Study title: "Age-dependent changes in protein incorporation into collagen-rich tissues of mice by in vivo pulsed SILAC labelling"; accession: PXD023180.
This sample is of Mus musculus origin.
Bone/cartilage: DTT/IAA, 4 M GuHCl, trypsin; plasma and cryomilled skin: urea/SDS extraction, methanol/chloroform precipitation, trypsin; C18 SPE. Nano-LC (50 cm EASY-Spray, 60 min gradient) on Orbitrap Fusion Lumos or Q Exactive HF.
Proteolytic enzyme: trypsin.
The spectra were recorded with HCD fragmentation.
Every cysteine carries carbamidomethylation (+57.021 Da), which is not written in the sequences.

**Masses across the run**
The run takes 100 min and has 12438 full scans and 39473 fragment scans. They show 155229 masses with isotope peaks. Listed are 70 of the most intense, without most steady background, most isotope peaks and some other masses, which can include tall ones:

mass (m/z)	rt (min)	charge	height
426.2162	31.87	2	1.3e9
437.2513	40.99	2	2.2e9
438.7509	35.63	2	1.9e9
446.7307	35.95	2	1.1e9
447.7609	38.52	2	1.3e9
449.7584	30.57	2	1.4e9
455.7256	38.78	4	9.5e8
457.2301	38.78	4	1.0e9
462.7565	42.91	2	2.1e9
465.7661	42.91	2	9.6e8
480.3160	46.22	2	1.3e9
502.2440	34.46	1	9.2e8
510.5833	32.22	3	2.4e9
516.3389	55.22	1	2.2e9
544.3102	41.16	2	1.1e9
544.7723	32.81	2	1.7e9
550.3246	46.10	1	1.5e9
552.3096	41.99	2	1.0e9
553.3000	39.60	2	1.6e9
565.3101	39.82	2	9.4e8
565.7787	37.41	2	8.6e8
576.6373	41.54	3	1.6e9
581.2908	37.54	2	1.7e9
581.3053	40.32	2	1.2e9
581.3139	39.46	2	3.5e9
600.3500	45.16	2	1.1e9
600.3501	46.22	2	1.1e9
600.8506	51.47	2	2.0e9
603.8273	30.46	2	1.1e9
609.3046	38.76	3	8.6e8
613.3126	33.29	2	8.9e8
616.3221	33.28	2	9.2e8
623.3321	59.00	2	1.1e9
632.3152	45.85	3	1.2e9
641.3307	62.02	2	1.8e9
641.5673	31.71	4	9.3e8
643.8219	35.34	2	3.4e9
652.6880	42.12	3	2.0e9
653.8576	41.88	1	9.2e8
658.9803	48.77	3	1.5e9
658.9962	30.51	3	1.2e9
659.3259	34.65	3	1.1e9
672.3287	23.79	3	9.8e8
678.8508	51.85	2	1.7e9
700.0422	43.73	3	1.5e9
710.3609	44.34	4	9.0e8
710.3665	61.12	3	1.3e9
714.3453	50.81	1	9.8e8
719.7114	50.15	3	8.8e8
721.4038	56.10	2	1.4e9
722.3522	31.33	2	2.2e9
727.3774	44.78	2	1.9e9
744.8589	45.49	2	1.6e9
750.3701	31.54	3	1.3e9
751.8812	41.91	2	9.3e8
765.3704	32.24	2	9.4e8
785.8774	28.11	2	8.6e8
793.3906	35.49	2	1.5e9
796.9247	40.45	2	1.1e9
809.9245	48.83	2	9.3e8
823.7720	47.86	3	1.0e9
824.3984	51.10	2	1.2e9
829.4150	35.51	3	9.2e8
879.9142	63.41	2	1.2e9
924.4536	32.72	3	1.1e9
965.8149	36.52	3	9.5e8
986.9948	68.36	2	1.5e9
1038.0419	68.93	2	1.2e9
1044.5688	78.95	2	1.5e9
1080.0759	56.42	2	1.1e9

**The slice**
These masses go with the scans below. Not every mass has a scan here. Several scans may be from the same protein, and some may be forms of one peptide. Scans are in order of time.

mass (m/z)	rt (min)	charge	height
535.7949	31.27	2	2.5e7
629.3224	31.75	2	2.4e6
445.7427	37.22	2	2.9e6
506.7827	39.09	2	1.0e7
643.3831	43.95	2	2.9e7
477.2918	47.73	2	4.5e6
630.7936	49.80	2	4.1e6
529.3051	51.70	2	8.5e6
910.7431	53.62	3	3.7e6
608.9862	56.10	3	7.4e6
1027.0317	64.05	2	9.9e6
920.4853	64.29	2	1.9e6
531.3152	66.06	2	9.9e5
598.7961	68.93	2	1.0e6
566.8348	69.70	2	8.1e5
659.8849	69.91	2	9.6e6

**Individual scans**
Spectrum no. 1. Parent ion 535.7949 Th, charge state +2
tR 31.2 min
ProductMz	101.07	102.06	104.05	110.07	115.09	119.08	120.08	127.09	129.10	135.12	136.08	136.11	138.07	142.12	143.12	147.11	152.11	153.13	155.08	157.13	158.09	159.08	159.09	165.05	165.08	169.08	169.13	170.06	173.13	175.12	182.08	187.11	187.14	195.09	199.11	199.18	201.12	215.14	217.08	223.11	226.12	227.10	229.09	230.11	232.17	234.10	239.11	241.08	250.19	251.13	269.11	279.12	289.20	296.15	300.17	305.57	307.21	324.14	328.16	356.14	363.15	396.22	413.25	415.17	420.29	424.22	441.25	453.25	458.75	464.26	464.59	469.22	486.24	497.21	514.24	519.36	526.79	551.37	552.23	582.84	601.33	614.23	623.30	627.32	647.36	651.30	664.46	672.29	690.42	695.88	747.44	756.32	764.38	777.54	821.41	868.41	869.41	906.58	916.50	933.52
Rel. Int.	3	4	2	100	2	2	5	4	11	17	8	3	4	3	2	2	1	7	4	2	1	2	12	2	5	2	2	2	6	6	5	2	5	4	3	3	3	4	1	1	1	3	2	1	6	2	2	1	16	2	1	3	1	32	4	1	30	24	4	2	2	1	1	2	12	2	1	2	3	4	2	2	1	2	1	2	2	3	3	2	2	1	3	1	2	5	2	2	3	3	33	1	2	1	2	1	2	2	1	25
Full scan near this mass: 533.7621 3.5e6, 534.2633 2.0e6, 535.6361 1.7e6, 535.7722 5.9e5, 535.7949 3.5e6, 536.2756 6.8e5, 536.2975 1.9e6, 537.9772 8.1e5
What it could be:
* HWGGNVLGPK[+6.0201], 0.99
Source protein: Large ribosomal subunit protein eL8 (Rpl7a, P12970)
Fragment ions:
imm H	110.07
y8	747.44
a2	296.15
y3	307.21
y9	933.52
b2	324.14
y1-H2O	135.12
y2	250.19
y4	420.29
imm W	159.09
y1	153.13
y2-H2O	232.17
b6	651.30
int. GP-CO	127.09
int. GGNV	328.16
int. GP	155.08
a6	623.30
y1-NH3	136.11
y7	690.42
y9-NH3^2	458.75
b5	552.23
b8	821.41
int. GGN	229.09
prec-H2O^2	526.79
int. WGGN	415.17
y5	519.36
b7	764.38
b3-H2O	363.15
y3-H2O	289.20
y9-NH3	916.50

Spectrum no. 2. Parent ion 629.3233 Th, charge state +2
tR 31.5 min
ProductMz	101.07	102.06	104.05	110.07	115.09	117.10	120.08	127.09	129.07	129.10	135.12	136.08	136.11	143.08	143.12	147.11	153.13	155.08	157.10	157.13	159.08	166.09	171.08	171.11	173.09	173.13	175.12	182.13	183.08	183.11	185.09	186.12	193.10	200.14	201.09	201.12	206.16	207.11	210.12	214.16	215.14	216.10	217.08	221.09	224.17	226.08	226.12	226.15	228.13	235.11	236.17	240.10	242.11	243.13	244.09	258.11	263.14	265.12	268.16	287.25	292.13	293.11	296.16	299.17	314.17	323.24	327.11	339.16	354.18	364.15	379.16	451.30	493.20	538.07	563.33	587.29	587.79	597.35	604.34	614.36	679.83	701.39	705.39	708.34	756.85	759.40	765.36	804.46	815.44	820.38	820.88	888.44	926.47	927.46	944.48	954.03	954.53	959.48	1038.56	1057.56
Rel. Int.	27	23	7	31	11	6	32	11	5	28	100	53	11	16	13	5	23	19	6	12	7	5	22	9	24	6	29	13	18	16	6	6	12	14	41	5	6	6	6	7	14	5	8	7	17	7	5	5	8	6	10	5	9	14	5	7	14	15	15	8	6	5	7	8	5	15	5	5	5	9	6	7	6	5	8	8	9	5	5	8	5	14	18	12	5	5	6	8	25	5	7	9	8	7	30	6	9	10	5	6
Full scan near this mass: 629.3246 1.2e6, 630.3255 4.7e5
What it could be:
* EAIENSYQVAK[+6.0201], 0.99
Source protein: Carnitine O-palmitoyltransferase 1, muscle isoform (Cpt1b, Q924X2)
Fragment ions:
y1-H2O	135.12
imm Y	136.08
b2	201.09
y8	944.48
imm Q	101.07
y7	815.44
a2	173.09
a1	102.06
y1	153.13
b2-H2O	183.08
y2	224.17
y3	323.24
y6	701.39
y1-NH3	136.11
y5-NH3^2	299.17
y8-H2O	926.47
y5	614.36
b3-H2O	296.16
y8-NH3	927.46
y4	451.30
y9	1057.56
y2-H2O	206.16
int. NSYQ	493.20
int. SYQ	379.16
b3	314.17

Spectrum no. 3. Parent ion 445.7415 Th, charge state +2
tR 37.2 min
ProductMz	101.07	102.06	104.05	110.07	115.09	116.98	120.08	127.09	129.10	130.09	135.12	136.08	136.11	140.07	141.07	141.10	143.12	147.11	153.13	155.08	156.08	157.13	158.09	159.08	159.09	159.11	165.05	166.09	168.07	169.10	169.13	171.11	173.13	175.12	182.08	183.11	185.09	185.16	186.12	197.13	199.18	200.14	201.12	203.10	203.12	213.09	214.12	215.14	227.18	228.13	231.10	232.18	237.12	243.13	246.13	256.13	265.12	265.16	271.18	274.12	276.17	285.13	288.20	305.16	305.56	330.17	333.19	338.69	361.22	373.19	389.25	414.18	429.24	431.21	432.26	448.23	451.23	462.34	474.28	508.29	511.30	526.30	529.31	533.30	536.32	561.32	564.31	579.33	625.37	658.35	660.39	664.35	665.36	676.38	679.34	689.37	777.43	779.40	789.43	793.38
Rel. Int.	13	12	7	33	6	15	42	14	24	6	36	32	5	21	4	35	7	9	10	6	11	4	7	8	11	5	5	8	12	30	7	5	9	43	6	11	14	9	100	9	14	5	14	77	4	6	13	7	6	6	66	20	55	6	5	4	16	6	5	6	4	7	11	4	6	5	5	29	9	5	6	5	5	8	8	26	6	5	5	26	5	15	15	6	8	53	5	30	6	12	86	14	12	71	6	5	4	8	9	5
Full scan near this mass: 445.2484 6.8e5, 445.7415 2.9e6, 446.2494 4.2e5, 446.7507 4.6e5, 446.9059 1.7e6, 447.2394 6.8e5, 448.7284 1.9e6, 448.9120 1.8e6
What it could be:
* TEVLCLR, 0.99
Source protein: Annexin A3 (Anxa3, O35639)
Fragment ions:
y5	660.39
a2	203.10
b2	231.10
y4	561.32
y1	175.12
y3	448.23
imm E	102.06
y2	288.20
y6	789.43
y3-NH3	431.21
y1-NH3	158.09
b2-H2O	213.09
y2-NH3	271.18
int. VLC	373.19
b3	330.17

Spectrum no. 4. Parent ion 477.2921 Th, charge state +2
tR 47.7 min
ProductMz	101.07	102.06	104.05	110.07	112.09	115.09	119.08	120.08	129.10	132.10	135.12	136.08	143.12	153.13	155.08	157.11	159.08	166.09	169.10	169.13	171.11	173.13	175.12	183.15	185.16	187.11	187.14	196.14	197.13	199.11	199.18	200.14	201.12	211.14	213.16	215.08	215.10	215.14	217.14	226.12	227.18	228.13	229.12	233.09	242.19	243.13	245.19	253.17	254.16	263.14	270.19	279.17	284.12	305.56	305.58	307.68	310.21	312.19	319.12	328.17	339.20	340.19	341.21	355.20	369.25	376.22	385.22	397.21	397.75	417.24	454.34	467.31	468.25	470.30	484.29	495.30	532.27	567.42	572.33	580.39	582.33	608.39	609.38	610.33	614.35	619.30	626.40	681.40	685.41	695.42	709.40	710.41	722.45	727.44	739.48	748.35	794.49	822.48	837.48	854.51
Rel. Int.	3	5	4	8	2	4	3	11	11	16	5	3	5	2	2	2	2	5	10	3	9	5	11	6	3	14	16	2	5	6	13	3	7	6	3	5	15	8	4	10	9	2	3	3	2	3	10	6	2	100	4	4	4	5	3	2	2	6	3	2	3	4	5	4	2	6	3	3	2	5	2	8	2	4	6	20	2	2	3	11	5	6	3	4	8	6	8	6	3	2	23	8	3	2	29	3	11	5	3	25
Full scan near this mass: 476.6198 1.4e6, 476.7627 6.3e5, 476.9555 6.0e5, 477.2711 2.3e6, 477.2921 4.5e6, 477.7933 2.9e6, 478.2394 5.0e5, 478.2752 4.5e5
What it could be:
* VDIRPQLL, 0.99
Source protein: Heterochromatin protein 1-binding protein 3 (Hp1bp3, Q3TEA8)
Fragment ions:
y6	739.48
y7	854.51
b6	709.40
int. IRPQ	495.30
y1	132.10
b2	215.10
a2	187.11
a7	794.49
y2	245.19
y2-H2O	227.18
y5	626.40
b4	484.29
a6	681.40
b7	822.48
y4	470.30
b6^2	355.20
int. PQL	339.20
imm Q	101.07
int. DIR	385.22
y7-NH3	837.48
y6-NH3	722.45
imm R-NH3	112.09

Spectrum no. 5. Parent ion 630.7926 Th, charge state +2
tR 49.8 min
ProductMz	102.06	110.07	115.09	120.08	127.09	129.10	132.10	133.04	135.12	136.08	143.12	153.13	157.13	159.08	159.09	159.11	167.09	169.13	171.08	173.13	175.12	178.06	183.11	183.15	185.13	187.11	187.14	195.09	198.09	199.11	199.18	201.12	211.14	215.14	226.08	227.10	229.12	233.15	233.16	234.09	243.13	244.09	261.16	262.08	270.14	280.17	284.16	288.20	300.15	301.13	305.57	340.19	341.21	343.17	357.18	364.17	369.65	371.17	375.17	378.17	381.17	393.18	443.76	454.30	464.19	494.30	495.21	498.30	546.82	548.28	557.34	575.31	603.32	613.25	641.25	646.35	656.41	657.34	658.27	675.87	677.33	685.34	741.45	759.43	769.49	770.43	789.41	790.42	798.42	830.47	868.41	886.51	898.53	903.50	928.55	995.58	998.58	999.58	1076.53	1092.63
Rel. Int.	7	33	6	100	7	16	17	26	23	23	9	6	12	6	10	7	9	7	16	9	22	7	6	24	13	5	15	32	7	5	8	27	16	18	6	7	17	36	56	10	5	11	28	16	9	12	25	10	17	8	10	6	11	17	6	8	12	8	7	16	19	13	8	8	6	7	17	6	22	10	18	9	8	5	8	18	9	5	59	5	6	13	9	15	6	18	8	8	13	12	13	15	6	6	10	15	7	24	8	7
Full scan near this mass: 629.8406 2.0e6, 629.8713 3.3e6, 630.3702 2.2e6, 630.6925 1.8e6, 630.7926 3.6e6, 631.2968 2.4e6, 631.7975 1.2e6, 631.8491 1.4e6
What it could be:
* GHWNYPLCTL, 0.99
Source protein: Laminin subunit alpha-2 (Lama2, Q60675)
Fragment ions:
b5	658.27
y2	233.15
imm H	110.07
b2	195.09
imm C(cam)	133.04
imm Y	136.08
b3	381.17
y2-H2O	215.14
b4	495.21
y1	132.10
b6^2	378.17
y3	393.18
b7	868.41
b6-NH3^2	369.65
imm W	159.09
a2	167.09
b5-NH3	641.25
int. PLC	371.17
y5	603.32
y3-H2O	375.17
int. WNY	464.19

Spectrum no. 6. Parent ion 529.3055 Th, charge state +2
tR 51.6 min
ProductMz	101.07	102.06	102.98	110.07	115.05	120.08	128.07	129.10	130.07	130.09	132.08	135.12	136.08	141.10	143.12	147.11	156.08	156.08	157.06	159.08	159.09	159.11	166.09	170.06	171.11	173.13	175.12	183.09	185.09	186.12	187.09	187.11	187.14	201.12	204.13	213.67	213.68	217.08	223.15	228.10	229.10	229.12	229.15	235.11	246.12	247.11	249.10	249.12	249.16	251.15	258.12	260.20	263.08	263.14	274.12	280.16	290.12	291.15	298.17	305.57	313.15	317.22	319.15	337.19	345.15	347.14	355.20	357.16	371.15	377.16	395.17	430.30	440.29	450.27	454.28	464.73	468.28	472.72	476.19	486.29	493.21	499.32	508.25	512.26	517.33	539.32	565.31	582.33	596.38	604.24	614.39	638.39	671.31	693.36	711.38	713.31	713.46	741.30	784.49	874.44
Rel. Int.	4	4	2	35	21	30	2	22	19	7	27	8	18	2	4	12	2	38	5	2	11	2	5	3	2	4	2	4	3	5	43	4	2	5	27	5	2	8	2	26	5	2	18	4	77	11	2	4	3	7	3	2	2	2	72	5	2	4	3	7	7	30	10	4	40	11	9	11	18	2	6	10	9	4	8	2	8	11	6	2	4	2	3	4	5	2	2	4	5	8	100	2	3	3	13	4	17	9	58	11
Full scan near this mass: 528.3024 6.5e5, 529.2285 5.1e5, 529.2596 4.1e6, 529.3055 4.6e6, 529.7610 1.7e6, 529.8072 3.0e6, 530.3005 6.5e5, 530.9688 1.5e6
What it could be:
* SWAVPSLGLK, 0.99
Source protein: Cytochrome c oxidase subunit 2 (Mtco2, P00405)
Fragment ions:
y6	614.39
a2	246.12
b2	274.12
y8	784.49
b3	345.15
y3	317.22
y1-H2O	129.10
y7	713.46
y1	147.11
imm W	159.09
y4	430.30
int. AVPS	355.20
int. PSLGL	468.28
y1-NH3	130.09
y5	517.33
y6-H2O	596.38
int. PSL-H2O	280.16
int. PSL	298.17
y5-H2O	499.32
y2	260.20

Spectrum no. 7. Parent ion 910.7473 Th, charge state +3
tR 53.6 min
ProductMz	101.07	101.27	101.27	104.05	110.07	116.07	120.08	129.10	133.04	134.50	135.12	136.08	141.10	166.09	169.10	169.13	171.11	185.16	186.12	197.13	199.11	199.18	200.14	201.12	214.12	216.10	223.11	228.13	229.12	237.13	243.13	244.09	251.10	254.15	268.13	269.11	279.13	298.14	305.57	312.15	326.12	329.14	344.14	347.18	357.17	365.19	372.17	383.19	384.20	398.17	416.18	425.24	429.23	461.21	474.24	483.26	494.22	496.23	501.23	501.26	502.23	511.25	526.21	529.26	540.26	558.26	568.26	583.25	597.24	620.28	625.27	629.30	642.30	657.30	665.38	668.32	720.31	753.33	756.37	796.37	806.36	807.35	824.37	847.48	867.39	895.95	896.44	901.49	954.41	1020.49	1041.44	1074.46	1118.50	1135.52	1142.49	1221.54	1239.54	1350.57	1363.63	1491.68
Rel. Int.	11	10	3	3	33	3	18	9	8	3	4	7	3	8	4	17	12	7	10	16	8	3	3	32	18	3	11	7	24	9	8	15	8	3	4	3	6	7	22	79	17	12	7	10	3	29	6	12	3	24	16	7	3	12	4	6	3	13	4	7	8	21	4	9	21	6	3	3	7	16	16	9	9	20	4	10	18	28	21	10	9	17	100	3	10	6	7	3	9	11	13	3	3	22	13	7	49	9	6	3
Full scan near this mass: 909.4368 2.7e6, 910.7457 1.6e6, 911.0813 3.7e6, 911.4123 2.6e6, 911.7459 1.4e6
What it could be:
* NLHMEQAPVDLDQPTSSFHVGTCF, 0.99
Source protein: Laminin subunit alpha-2 (Lama2, Q60675)
Fragment ions:
b7	824.37
int. PVD	312.15
y11	1239.54
imm H	110.07
int. DL-CO	201.12
b3	365.19
b6	753.33
int. DL	229.12
b10	1135.52
int. PVDLD	540.26
int. PTSSFH	657.30
y6	720.31
imm F	120.08
y2	326.12
b7-NH3	807.35
int. PV-CO	169.13
y11^2	620.28
b5	625.27
int. PV	197.13
int. DQ	244.09
y10	1142.49
y9	1041.44
b4	496.23
int. EQA	329.14
b8^2	461.21
int. PT-CO	171.11
int. APVD	383.19
b9	1020.49
imm Q	101.07
b3-H2O	347.18
int. PVDLDQ	668.32
a7	796.37
y7	867.39
y12-NH3	1350.57
y8	954.41
b7-H2O	806.36
int. HV	237.13
imm C(cam)	133.04
int. PT	199.11
b9-NH3^2	502.23
y1	166.09
y11-H2O	1221.54
int. DLD	344.14
int. PVDL	425.24
b2	228.13
b12	1363.63
int. SFH	372.17
int. AP	169.10
int. HMEQ	526.21
a2	200.14
b13	1491.68
b10^2	568.26
int. DQ-CO	216.10
int. HM	269.11
imm M	104.05
int. FHV	384.20
b10-NH3	1118.50
int. LDQ	357.17
y5	583.25
int. AP-CO	141.10

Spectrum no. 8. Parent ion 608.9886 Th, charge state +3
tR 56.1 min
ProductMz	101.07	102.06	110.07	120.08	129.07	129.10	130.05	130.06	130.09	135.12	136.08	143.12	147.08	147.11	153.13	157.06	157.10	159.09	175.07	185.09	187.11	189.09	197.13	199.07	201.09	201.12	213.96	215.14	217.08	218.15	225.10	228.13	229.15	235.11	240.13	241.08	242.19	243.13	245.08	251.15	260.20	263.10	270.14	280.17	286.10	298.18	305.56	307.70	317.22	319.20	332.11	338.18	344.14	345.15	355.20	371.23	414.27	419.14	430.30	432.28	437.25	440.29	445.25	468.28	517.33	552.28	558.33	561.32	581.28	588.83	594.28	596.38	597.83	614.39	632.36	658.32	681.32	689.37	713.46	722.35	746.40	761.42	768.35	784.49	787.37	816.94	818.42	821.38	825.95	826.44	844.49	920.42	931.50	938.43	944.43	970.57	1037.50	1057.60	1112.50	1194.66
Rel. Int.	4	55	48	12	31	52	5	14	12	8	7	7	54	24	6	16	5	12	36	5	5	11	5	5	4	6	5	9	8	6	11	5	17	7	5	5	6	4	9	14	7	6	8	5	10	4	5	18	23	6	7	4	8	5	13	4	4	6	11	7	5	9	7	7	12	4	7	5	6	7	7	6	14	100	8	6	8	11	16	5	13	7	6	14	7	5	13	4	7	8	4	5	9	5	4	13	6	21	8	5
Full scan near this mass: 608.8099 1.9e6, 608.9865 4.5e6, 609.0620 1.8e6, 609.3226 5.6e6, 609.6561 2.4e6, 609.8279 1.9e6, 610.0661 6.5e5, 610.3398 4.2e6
Compared with scan 6, this peptide measures about 767.35 Da heavier. The peaks in common include that scan's y1, y2, y3, y4, y5, y6, y7 and y8. Shifted by that mass: scan 6's b3 to 1112.50 (b10 here).
What it could be:
* SSEDVLHSWAVPSLGLK, 0.99
Source protein: Cytochrome c oxidase subunit 2 (Mtco2, P00405)
Fragment ions:
y6	614.39
imm E	102.06
a2	147.08
y1-H2O	129.10
imm H	110.07
b2	175.07
y1	147.11
y3	317.22
y10	1057.60
y6^2	307.70
y7	713.46
b2-H2O	157.06
y8	784.49
int. LH	251.15
y11^2	597.83
int. AVPS	355.20
y9	970.57
y5	517.33
y1-NH3	130.09
imm W	159.09
int. SE-CO	189.09
int. HS	225.10
y4	430.30
b3-H2O	286.10
int. ED	245.08
int. EDV	344.14
int. SE	217.08
b10	1112.50
y15^2 M+1	826.44
y14^2	761.42
int. SED	332.11
y11-H2O^2	588.83
int. PSLGL	468.28
y15^2	825.95
y2	260.20
b7	768.35
y2-H2O	242.19
int. SL	201.12
b4	419.14
y6-H2O	596.38
y15-H2O^2	816.94
int. SE-H2O	199.07
int. VP	197.13
y11	1194.66
int. SWA	345.15
int. PS	185.09
int. PS-CO	157.10
int. PSL-H2O	280.17
int. VLHS	437.25
int. LHS	338.18
int. PSL	298.18
int. SLGL	371.23

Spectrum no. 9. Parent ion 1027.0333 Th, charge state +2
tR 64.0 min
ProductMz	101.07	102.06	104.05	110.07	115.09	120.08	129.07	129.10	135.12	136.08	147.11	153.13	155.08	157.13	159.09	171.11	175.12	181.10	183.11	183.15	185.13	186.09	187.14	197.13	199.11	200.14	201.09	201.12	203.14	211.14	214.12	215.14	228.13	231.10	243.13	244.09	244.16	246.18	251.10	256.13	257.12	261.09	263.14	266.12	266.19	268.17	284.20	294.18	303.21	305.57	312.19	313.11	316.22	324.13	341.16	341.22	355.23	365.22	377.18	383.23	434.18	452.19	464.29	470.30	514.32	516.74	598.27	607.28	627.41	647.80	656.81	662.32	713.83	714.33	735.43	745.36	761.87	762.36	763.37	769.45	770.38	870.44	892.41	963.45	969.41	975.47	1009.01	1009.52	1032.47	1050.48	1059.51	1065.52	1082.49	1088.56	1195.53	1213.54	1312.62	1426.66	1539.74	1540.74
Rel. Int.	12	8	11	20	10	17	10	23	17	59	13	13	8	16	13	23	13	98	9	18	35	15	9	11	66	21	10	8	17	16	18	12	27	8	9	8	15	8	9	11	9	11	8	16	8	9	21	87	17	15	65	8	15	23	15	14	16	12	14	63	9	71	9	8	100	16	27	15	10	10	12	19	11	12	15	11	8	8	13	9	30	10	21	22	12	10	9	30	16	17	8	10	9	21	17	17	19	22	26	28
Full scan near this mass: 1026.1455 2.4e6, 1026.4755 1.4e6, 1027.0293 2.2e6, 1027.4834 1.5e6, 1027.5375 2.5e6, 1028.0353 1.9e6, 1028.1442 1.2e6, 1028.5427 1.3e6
What it could be:
* ADHQPLTEASYVNLPTIAL, 0.99
Source protein: Small ribosomal subunit protein uS2 (Rpsa, P14206)
Fragment ions:
y5	514.32
int. PLT-H2O	294.18
b4	452.19
int. PLT	312.19
int. PTIA	383.23
imm Y	136.08
y2-H2O	185.13
b14^2	770.38
b14 M+1	1540.74
b11-H2O^2	598.27
b14	1539.74
b3	324.13
b9	963.45
b13	1426.66
b8	892.41
imm H	110.07
b6	662.32
b12	1312.62
b10	1050.48
b11	1213.54
y2	203.14
b11-H2O	1195.53
b10-H2O	1032.47
b10-H2O^2	516.74
y3	316.22
b11^2	607.28
int. YVN	377.18
b7	763.37
imm Q	101.07
b13^2 M+1	714.33
b12^2	656.81
b13^2	713.83
b7-H2O	745.36
y6	627.41
b12-H2O^2	647.80
b4-H2O	434.18
b14-NH3^2	761.87
imm E	102.06

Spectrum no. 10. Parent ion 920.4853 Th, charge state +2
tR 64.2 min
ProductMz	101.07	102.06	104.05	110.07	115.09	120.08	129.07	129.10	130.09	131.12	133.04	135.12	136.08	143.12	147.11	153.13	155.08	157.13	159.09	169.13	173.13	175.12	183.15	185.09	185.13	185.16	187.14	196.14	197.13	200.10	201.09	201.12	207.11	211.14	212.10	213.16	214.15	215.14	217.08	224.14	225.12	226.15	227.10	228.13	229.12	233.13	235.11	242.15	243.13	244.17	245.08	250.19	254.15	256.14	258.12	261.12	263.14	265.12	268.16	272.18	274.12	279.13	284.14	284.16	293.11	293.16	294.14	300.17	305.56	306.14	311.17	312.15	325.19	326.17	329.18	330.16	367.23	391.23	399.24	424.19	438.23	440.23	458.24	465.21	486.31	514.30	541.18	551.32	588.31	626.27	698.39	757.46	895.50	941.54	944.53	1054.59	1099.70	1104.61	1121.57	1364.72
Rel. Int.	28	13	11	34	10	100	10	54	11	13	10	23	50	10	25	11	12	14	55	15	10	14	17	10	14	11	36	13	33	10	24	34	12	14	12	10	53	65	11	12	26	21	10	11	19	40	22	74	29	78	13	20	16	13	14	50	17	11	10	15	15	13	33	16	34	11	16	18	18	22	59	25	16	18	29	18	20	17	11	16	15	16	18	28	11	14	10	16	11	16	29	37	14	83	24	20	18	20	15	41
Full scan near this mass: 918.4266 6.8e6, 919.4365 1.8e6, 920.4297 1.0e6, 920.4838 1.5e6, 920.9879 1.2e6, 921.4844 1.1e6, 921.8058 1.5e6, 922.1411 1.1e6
What it could be:
* QLSFPYYPSPGVLFPK, 0.99
Source protein: Heterochromatin protein 1-binding protein 3 (Hp1bp3, Q3TEA8)
Fragment ions:
imm F	120.08
y9	941.54
y2	244.17
b2	242.15
b3-H2O	311.17
y1-H2O	129.10
a2	214.15
imm Y	136.08
y12	1364.72
y7	757.46
b3	329.18
a1	101.07
b2-NH3	225.12
y1	147.11
b3-NH3	312.15
y2-H2O	226.15
y10	1104.61
int. PGVL	367.23
b4-H2O	458.24
y3	391.23
int. PGV	254.15
int. PYY	424.19
int. PSPGVL	551.32
int. PSPGV	438.23
int. PGVLF	514.30
b2-H2O	224.14
y4-H2O	486.31
y1-NH3	130.09

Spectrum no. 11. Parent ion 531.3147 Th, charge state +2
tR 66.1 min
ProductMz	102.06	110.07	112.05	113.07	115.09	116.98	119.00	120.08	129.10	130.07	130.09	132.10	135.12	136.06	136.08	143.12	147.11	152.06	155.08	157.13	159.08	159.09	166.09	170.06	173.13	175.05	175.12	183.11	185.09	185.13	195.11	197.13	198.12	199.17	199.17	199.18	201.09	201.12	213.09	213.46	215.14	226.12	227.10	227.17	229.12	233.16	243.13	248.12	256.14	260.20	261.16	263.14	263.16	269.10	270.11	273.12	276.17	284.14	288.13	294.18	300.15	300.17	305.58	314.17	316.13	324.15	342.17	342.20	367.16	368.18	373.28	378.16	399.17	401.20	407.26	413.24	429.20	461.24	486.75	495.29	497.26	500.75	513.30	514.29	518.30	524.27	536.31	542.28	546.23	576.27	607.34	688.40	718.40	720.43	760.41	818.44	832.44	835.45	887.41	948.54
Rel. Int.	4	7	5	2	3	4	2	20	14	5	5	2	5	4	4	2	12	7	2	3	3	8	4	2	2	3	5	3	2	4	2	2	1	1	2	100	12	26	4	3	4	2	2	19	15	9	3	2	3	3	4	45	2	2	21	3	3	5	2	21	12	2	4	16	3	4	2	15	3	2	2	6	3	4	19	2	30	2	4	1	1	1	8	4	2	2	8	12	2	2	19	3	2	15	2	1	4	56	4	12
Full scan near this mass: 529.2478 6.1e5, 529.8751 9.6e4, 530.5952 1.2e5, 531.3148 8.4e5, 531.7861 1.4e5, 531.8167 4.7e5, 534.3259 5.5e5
What it could be:
* LLDIAELFK, 0.99
Source protein: Carnitine O-palmitoyltransferase 1, muscle isoform (Cpt1b, Q924X2)
Fragment ions:
a2	199.18
y7	835.45
int. DIAE	429.20
int. LD-CO	201.12
y2	294.18
imm F	120.08
y3	407.26
y5	607.34
b2	227.17
int. IAE	314.17
b3	342.20
y6	720.43
int. LD	229.12
y1-H2O	129.10
y1	147.11
int. AE	201.09
y8	948.54
int. DIA	300.15
int. LF-CO	233.16
y4	536.31
y1-NH3	130.09
int. EL-CO	215.14
imm E	102.06
int. LF	261.16
int. IA	185.13
int. EL	243.13
int. IA-CO	157.13
y2-H2O	276.17
y4-H2O	518.30
int. LDIA	413.24
int. AELF	461.24
y7-NH3	818.44

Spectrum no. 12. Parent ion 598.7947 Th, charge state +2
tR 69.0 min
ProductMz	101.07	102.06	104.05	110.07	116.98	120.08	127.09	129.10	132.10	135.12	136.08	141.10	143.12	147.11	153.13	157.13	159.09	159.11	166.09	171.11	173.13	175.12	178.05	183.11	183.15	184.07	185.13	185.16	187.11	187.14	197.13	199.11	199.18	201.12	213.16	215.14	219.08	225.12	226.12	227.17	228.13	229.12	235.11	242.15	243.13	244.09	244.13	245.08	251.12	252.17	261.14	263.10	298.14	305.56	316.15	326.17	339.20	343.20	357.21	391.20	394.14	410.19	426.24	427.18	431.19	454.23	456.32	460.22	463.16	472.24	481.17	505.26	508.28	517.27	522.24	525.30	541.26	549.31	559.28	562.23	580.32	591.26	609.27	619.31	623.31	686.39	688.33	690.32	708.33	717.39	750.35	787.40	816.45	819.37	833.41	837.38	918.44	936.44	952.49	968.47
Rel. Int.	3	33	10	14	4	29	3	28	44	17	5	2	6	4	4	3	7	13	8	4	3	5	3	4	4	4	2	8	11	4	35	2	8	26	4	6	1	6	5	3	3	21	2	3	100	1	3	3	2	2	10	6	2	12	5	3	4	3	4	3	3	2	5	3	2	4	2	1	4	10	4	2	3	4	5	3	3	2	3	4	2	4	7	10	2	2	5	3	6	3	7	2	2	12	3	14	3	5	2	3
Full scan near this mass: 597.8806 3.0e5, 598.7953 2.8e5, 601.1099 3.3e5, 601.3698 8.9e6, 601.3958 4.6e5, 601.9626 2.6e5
What it could be:
* DLKDFMSVEL, 0.99
Source protein: Laminin subunit alpha-2 (Lama2, Q60675)
Fragment ions:
y2-H2O	243.13
y1	132.10
imm E	102.06
imm F	120.08
a2	201.12
b2	229.12
b7	837.38
int. SV-CO	159.11
b7-H2O	819.37
int. SV	187.11
b4	472.24
b5	619.31
y2	261.14
imm M	104.05
b6	750.35
int. DF	263.10
b8	936.44
int. KDFM	522.24
int. SVE	316.15
b3	357.21
b4-H2O	454.23
b3-H2O	339.20
int. DFMS	481.17
int. KDF	391.20
int. DFM	394.14
y8	968.47
int. KD	244.13
b8-H2O	918.44
int. SVE-H2O	298.14
b7-H2O^2	410.19
int. DF-CO	235.11
b8-NH3^2	460.22
int. MS	219.08

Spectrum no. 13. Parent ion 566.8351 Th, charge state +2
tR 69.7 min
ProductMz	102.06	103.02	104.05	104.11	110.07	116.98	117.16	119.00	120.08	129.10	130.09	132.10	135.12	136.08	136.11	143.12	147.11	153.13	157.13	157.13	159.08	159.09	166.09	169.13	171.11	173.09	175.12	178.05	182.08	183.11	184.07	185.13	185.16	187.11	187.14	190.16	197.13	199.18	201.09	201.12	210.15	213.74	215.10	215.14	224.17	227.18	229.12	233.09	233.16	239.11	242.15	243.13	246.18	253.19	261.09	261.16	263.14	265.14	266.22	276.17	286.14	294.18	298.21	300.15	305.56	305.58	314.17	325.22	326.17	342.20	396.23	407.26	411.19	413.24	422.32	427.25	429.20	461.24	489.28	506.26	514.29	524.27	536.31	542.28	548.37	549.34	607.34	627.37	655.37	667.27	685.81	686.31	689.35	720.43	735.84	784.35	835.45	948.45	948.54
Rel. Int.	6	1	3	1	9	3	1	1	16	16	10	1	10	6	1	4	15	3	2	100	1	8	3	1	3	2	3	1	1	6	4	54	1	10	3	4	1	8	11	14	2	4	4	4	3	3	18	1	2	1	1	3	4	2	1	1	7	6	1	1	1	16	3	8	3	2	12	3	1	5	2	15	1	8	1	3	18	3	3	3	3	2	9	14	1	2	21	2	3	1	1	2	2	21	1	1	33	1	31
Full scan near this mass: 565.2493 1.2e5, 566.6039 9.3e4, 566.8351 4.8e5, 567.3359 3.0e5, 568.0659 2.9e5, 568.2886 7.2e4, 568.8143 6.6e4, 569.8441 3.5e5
Compared with scan 11, the neutral mass is about 71.04 Da heavier. Recurring here: scan 11's y1, y2, y3, y4, y5, y6, y7 and y8. Moved by the same mass: scan 11's b2 to 298.21 (b3 here), b3 to 413.24 (b4 here).
What it could be:
* ALLDIAELFK, 0.99
Source protein: Carnitine O-palmitoyltransferase 1, muscle isoform (Cpt1b, Q924X2)
Fragment ions:
a2	157.13
b2	185.13
y7	835.45
y8	948.54
y6	720.43
y5	607.34
int. DIAE	429.20
int. LD	229.12
y2	294.18
y1-H2O	129.10
imm F	120.08
y1	147.11
y3	407.26
int. LD-CO	201.12
int. IAE	314.17
int. AE	201.09
y1-NH3	130.09
y4	536.31
int. DIA	300.15
int. LL-CO	199.18
b4	413.24
imm E	102.06
int. LLD	342.20
int. EL-CO	215.14
b3	298.21
int. EL	243.13
int. IAEL	427.25
int. LL	227.18
int. AELF	461.24
int. AE-CO	173.09
int. LF-CO	233.16
y2-H2O	276.17
int. LF	261.16

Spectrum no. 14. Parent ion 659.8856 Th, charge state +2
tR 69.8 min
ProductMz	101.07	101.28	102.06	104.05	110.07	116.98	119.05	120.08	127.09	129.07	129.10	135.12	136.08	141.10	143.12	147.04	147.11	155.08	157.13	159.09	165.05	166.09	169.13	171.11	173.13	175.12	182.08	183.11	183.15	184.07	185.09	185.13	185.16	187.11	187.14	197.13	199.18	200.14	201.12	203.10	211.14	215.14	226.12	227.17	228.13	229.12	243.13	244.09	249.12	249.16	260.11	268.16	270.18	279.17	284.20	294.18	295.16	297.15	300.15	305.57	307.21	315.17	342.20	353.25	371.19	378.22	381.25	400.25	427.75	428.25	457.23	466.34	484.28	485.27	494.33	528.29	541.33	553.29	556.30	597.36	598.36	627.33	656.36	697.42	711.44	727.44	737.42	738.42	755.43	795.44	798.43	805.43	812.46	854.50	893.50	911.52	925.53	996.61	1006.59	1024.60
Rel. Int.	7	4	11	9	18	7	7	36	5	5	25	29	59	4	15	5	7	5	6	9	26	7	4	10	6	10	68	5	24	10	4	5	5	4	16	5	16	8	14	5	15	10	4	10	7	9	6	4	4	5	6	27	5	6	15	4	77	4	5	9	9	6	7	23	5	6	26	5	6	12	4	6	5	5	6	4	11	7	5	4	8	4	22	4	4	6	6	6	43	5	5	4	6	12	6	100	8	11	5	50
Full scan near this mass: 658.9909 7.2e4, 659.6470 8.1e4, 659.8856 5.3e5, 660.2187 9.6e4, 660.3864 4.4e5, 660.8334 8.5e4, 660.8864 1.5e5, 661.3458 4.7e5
What it could be:
* KADILDVVGILY, 0.99
Source protein: Laminin subunit alpha-2 (Lama2, Q60675)
Fragment ions:
b9	911.52
y2	295.16
y1	182.08
imm Y	136.08
b10	1024.60
b7	755.43
b6	656.36
int. IL-CO	199.18
int. GI-CO	143.12
int. GIL	284.20
int. DI-CO	201.12
b8	854.50
b4	428.25
a10	996.61
b5	541.33
int. GI	171.11
int. IL	227.17
int. DI	229.12
b2	200.14
int. DIL	342.20
a7	727.44
b3	315.17
b8^2	427.75
b9-H2O	893.50
b7^2	378.22
b7-H2O	737.42
a4	400.25
int. ADI	300.15
int. DVVG	371.19
int. VGI	270.18
b2-NH3	183.11
b10-H2O	1006.59
int. DILD	457.23
b3-H2O	297.15

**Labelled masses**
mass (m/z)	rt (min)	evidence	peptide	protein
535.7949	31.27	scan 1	HWGGNVLGPK[+6.0201]	Rpl7a
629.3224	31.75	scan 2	EAIENSYQVAK[+6.0201]	Cpt1b
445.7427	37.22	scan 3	TEVLCLR	Anxa3
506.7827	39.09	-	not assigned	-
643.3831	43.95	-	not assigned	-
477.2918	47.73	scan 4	VDIRPQLL	Hp1bp3
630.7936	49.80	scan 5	GHWNYPLCTL	Lama2
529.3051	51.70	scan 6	SWAVPSLGLK	Mtco2
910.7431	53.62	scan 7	NLHMEQAPVDLDQPTSSFHVGTCF	Lama2
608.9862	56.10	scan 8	SSEDVLHSWAVPSLGLK	Mtco2
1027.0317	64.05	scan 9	ADHQPLTEASYVNLPTIAL	Rpsa
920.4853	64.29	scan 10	QLSFPYYPSPGVLFPK	Hp1bp3
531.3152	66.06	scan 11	LLDIAELFK	Cpt1b
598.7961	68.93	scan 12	DLKDFMSVEL	Lama2
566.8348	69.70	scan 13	ALLDIAELFK	Cpt1b
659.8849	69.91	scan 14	KADILDVVGILY	Lama2

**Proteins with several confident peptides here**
- Scans 2, 11 and 13: 3 peptides of Carnitine O-palmitoyltransferase 1, muscle isoform (Cpt1b, Q924X2). These scans cover residues 528-538 and 757-766 of its 772 residues.
- Scans 4 and 10: 2 peptides of Heterochromatin protein 1-binding protein 3 (Hp1bp3, Q3TEA8). These scans cover residues 294-301 and 410-425 of its 554 residues.
- Scans 5, 7, 12 and 14: 4 peptides of Laminin subunit alpha-2 (Lama2, Q60675). These scans cover residues 1092-1101, 2380-2389, 2871-2882 and 2908-2931 of its 3118 residues.
- Scans 6 and 8: 2 peptides of Cytochrome c oxidase subunit 2 (Mtco2, P00405). These scans cover residues 155-171 of its 227 residues.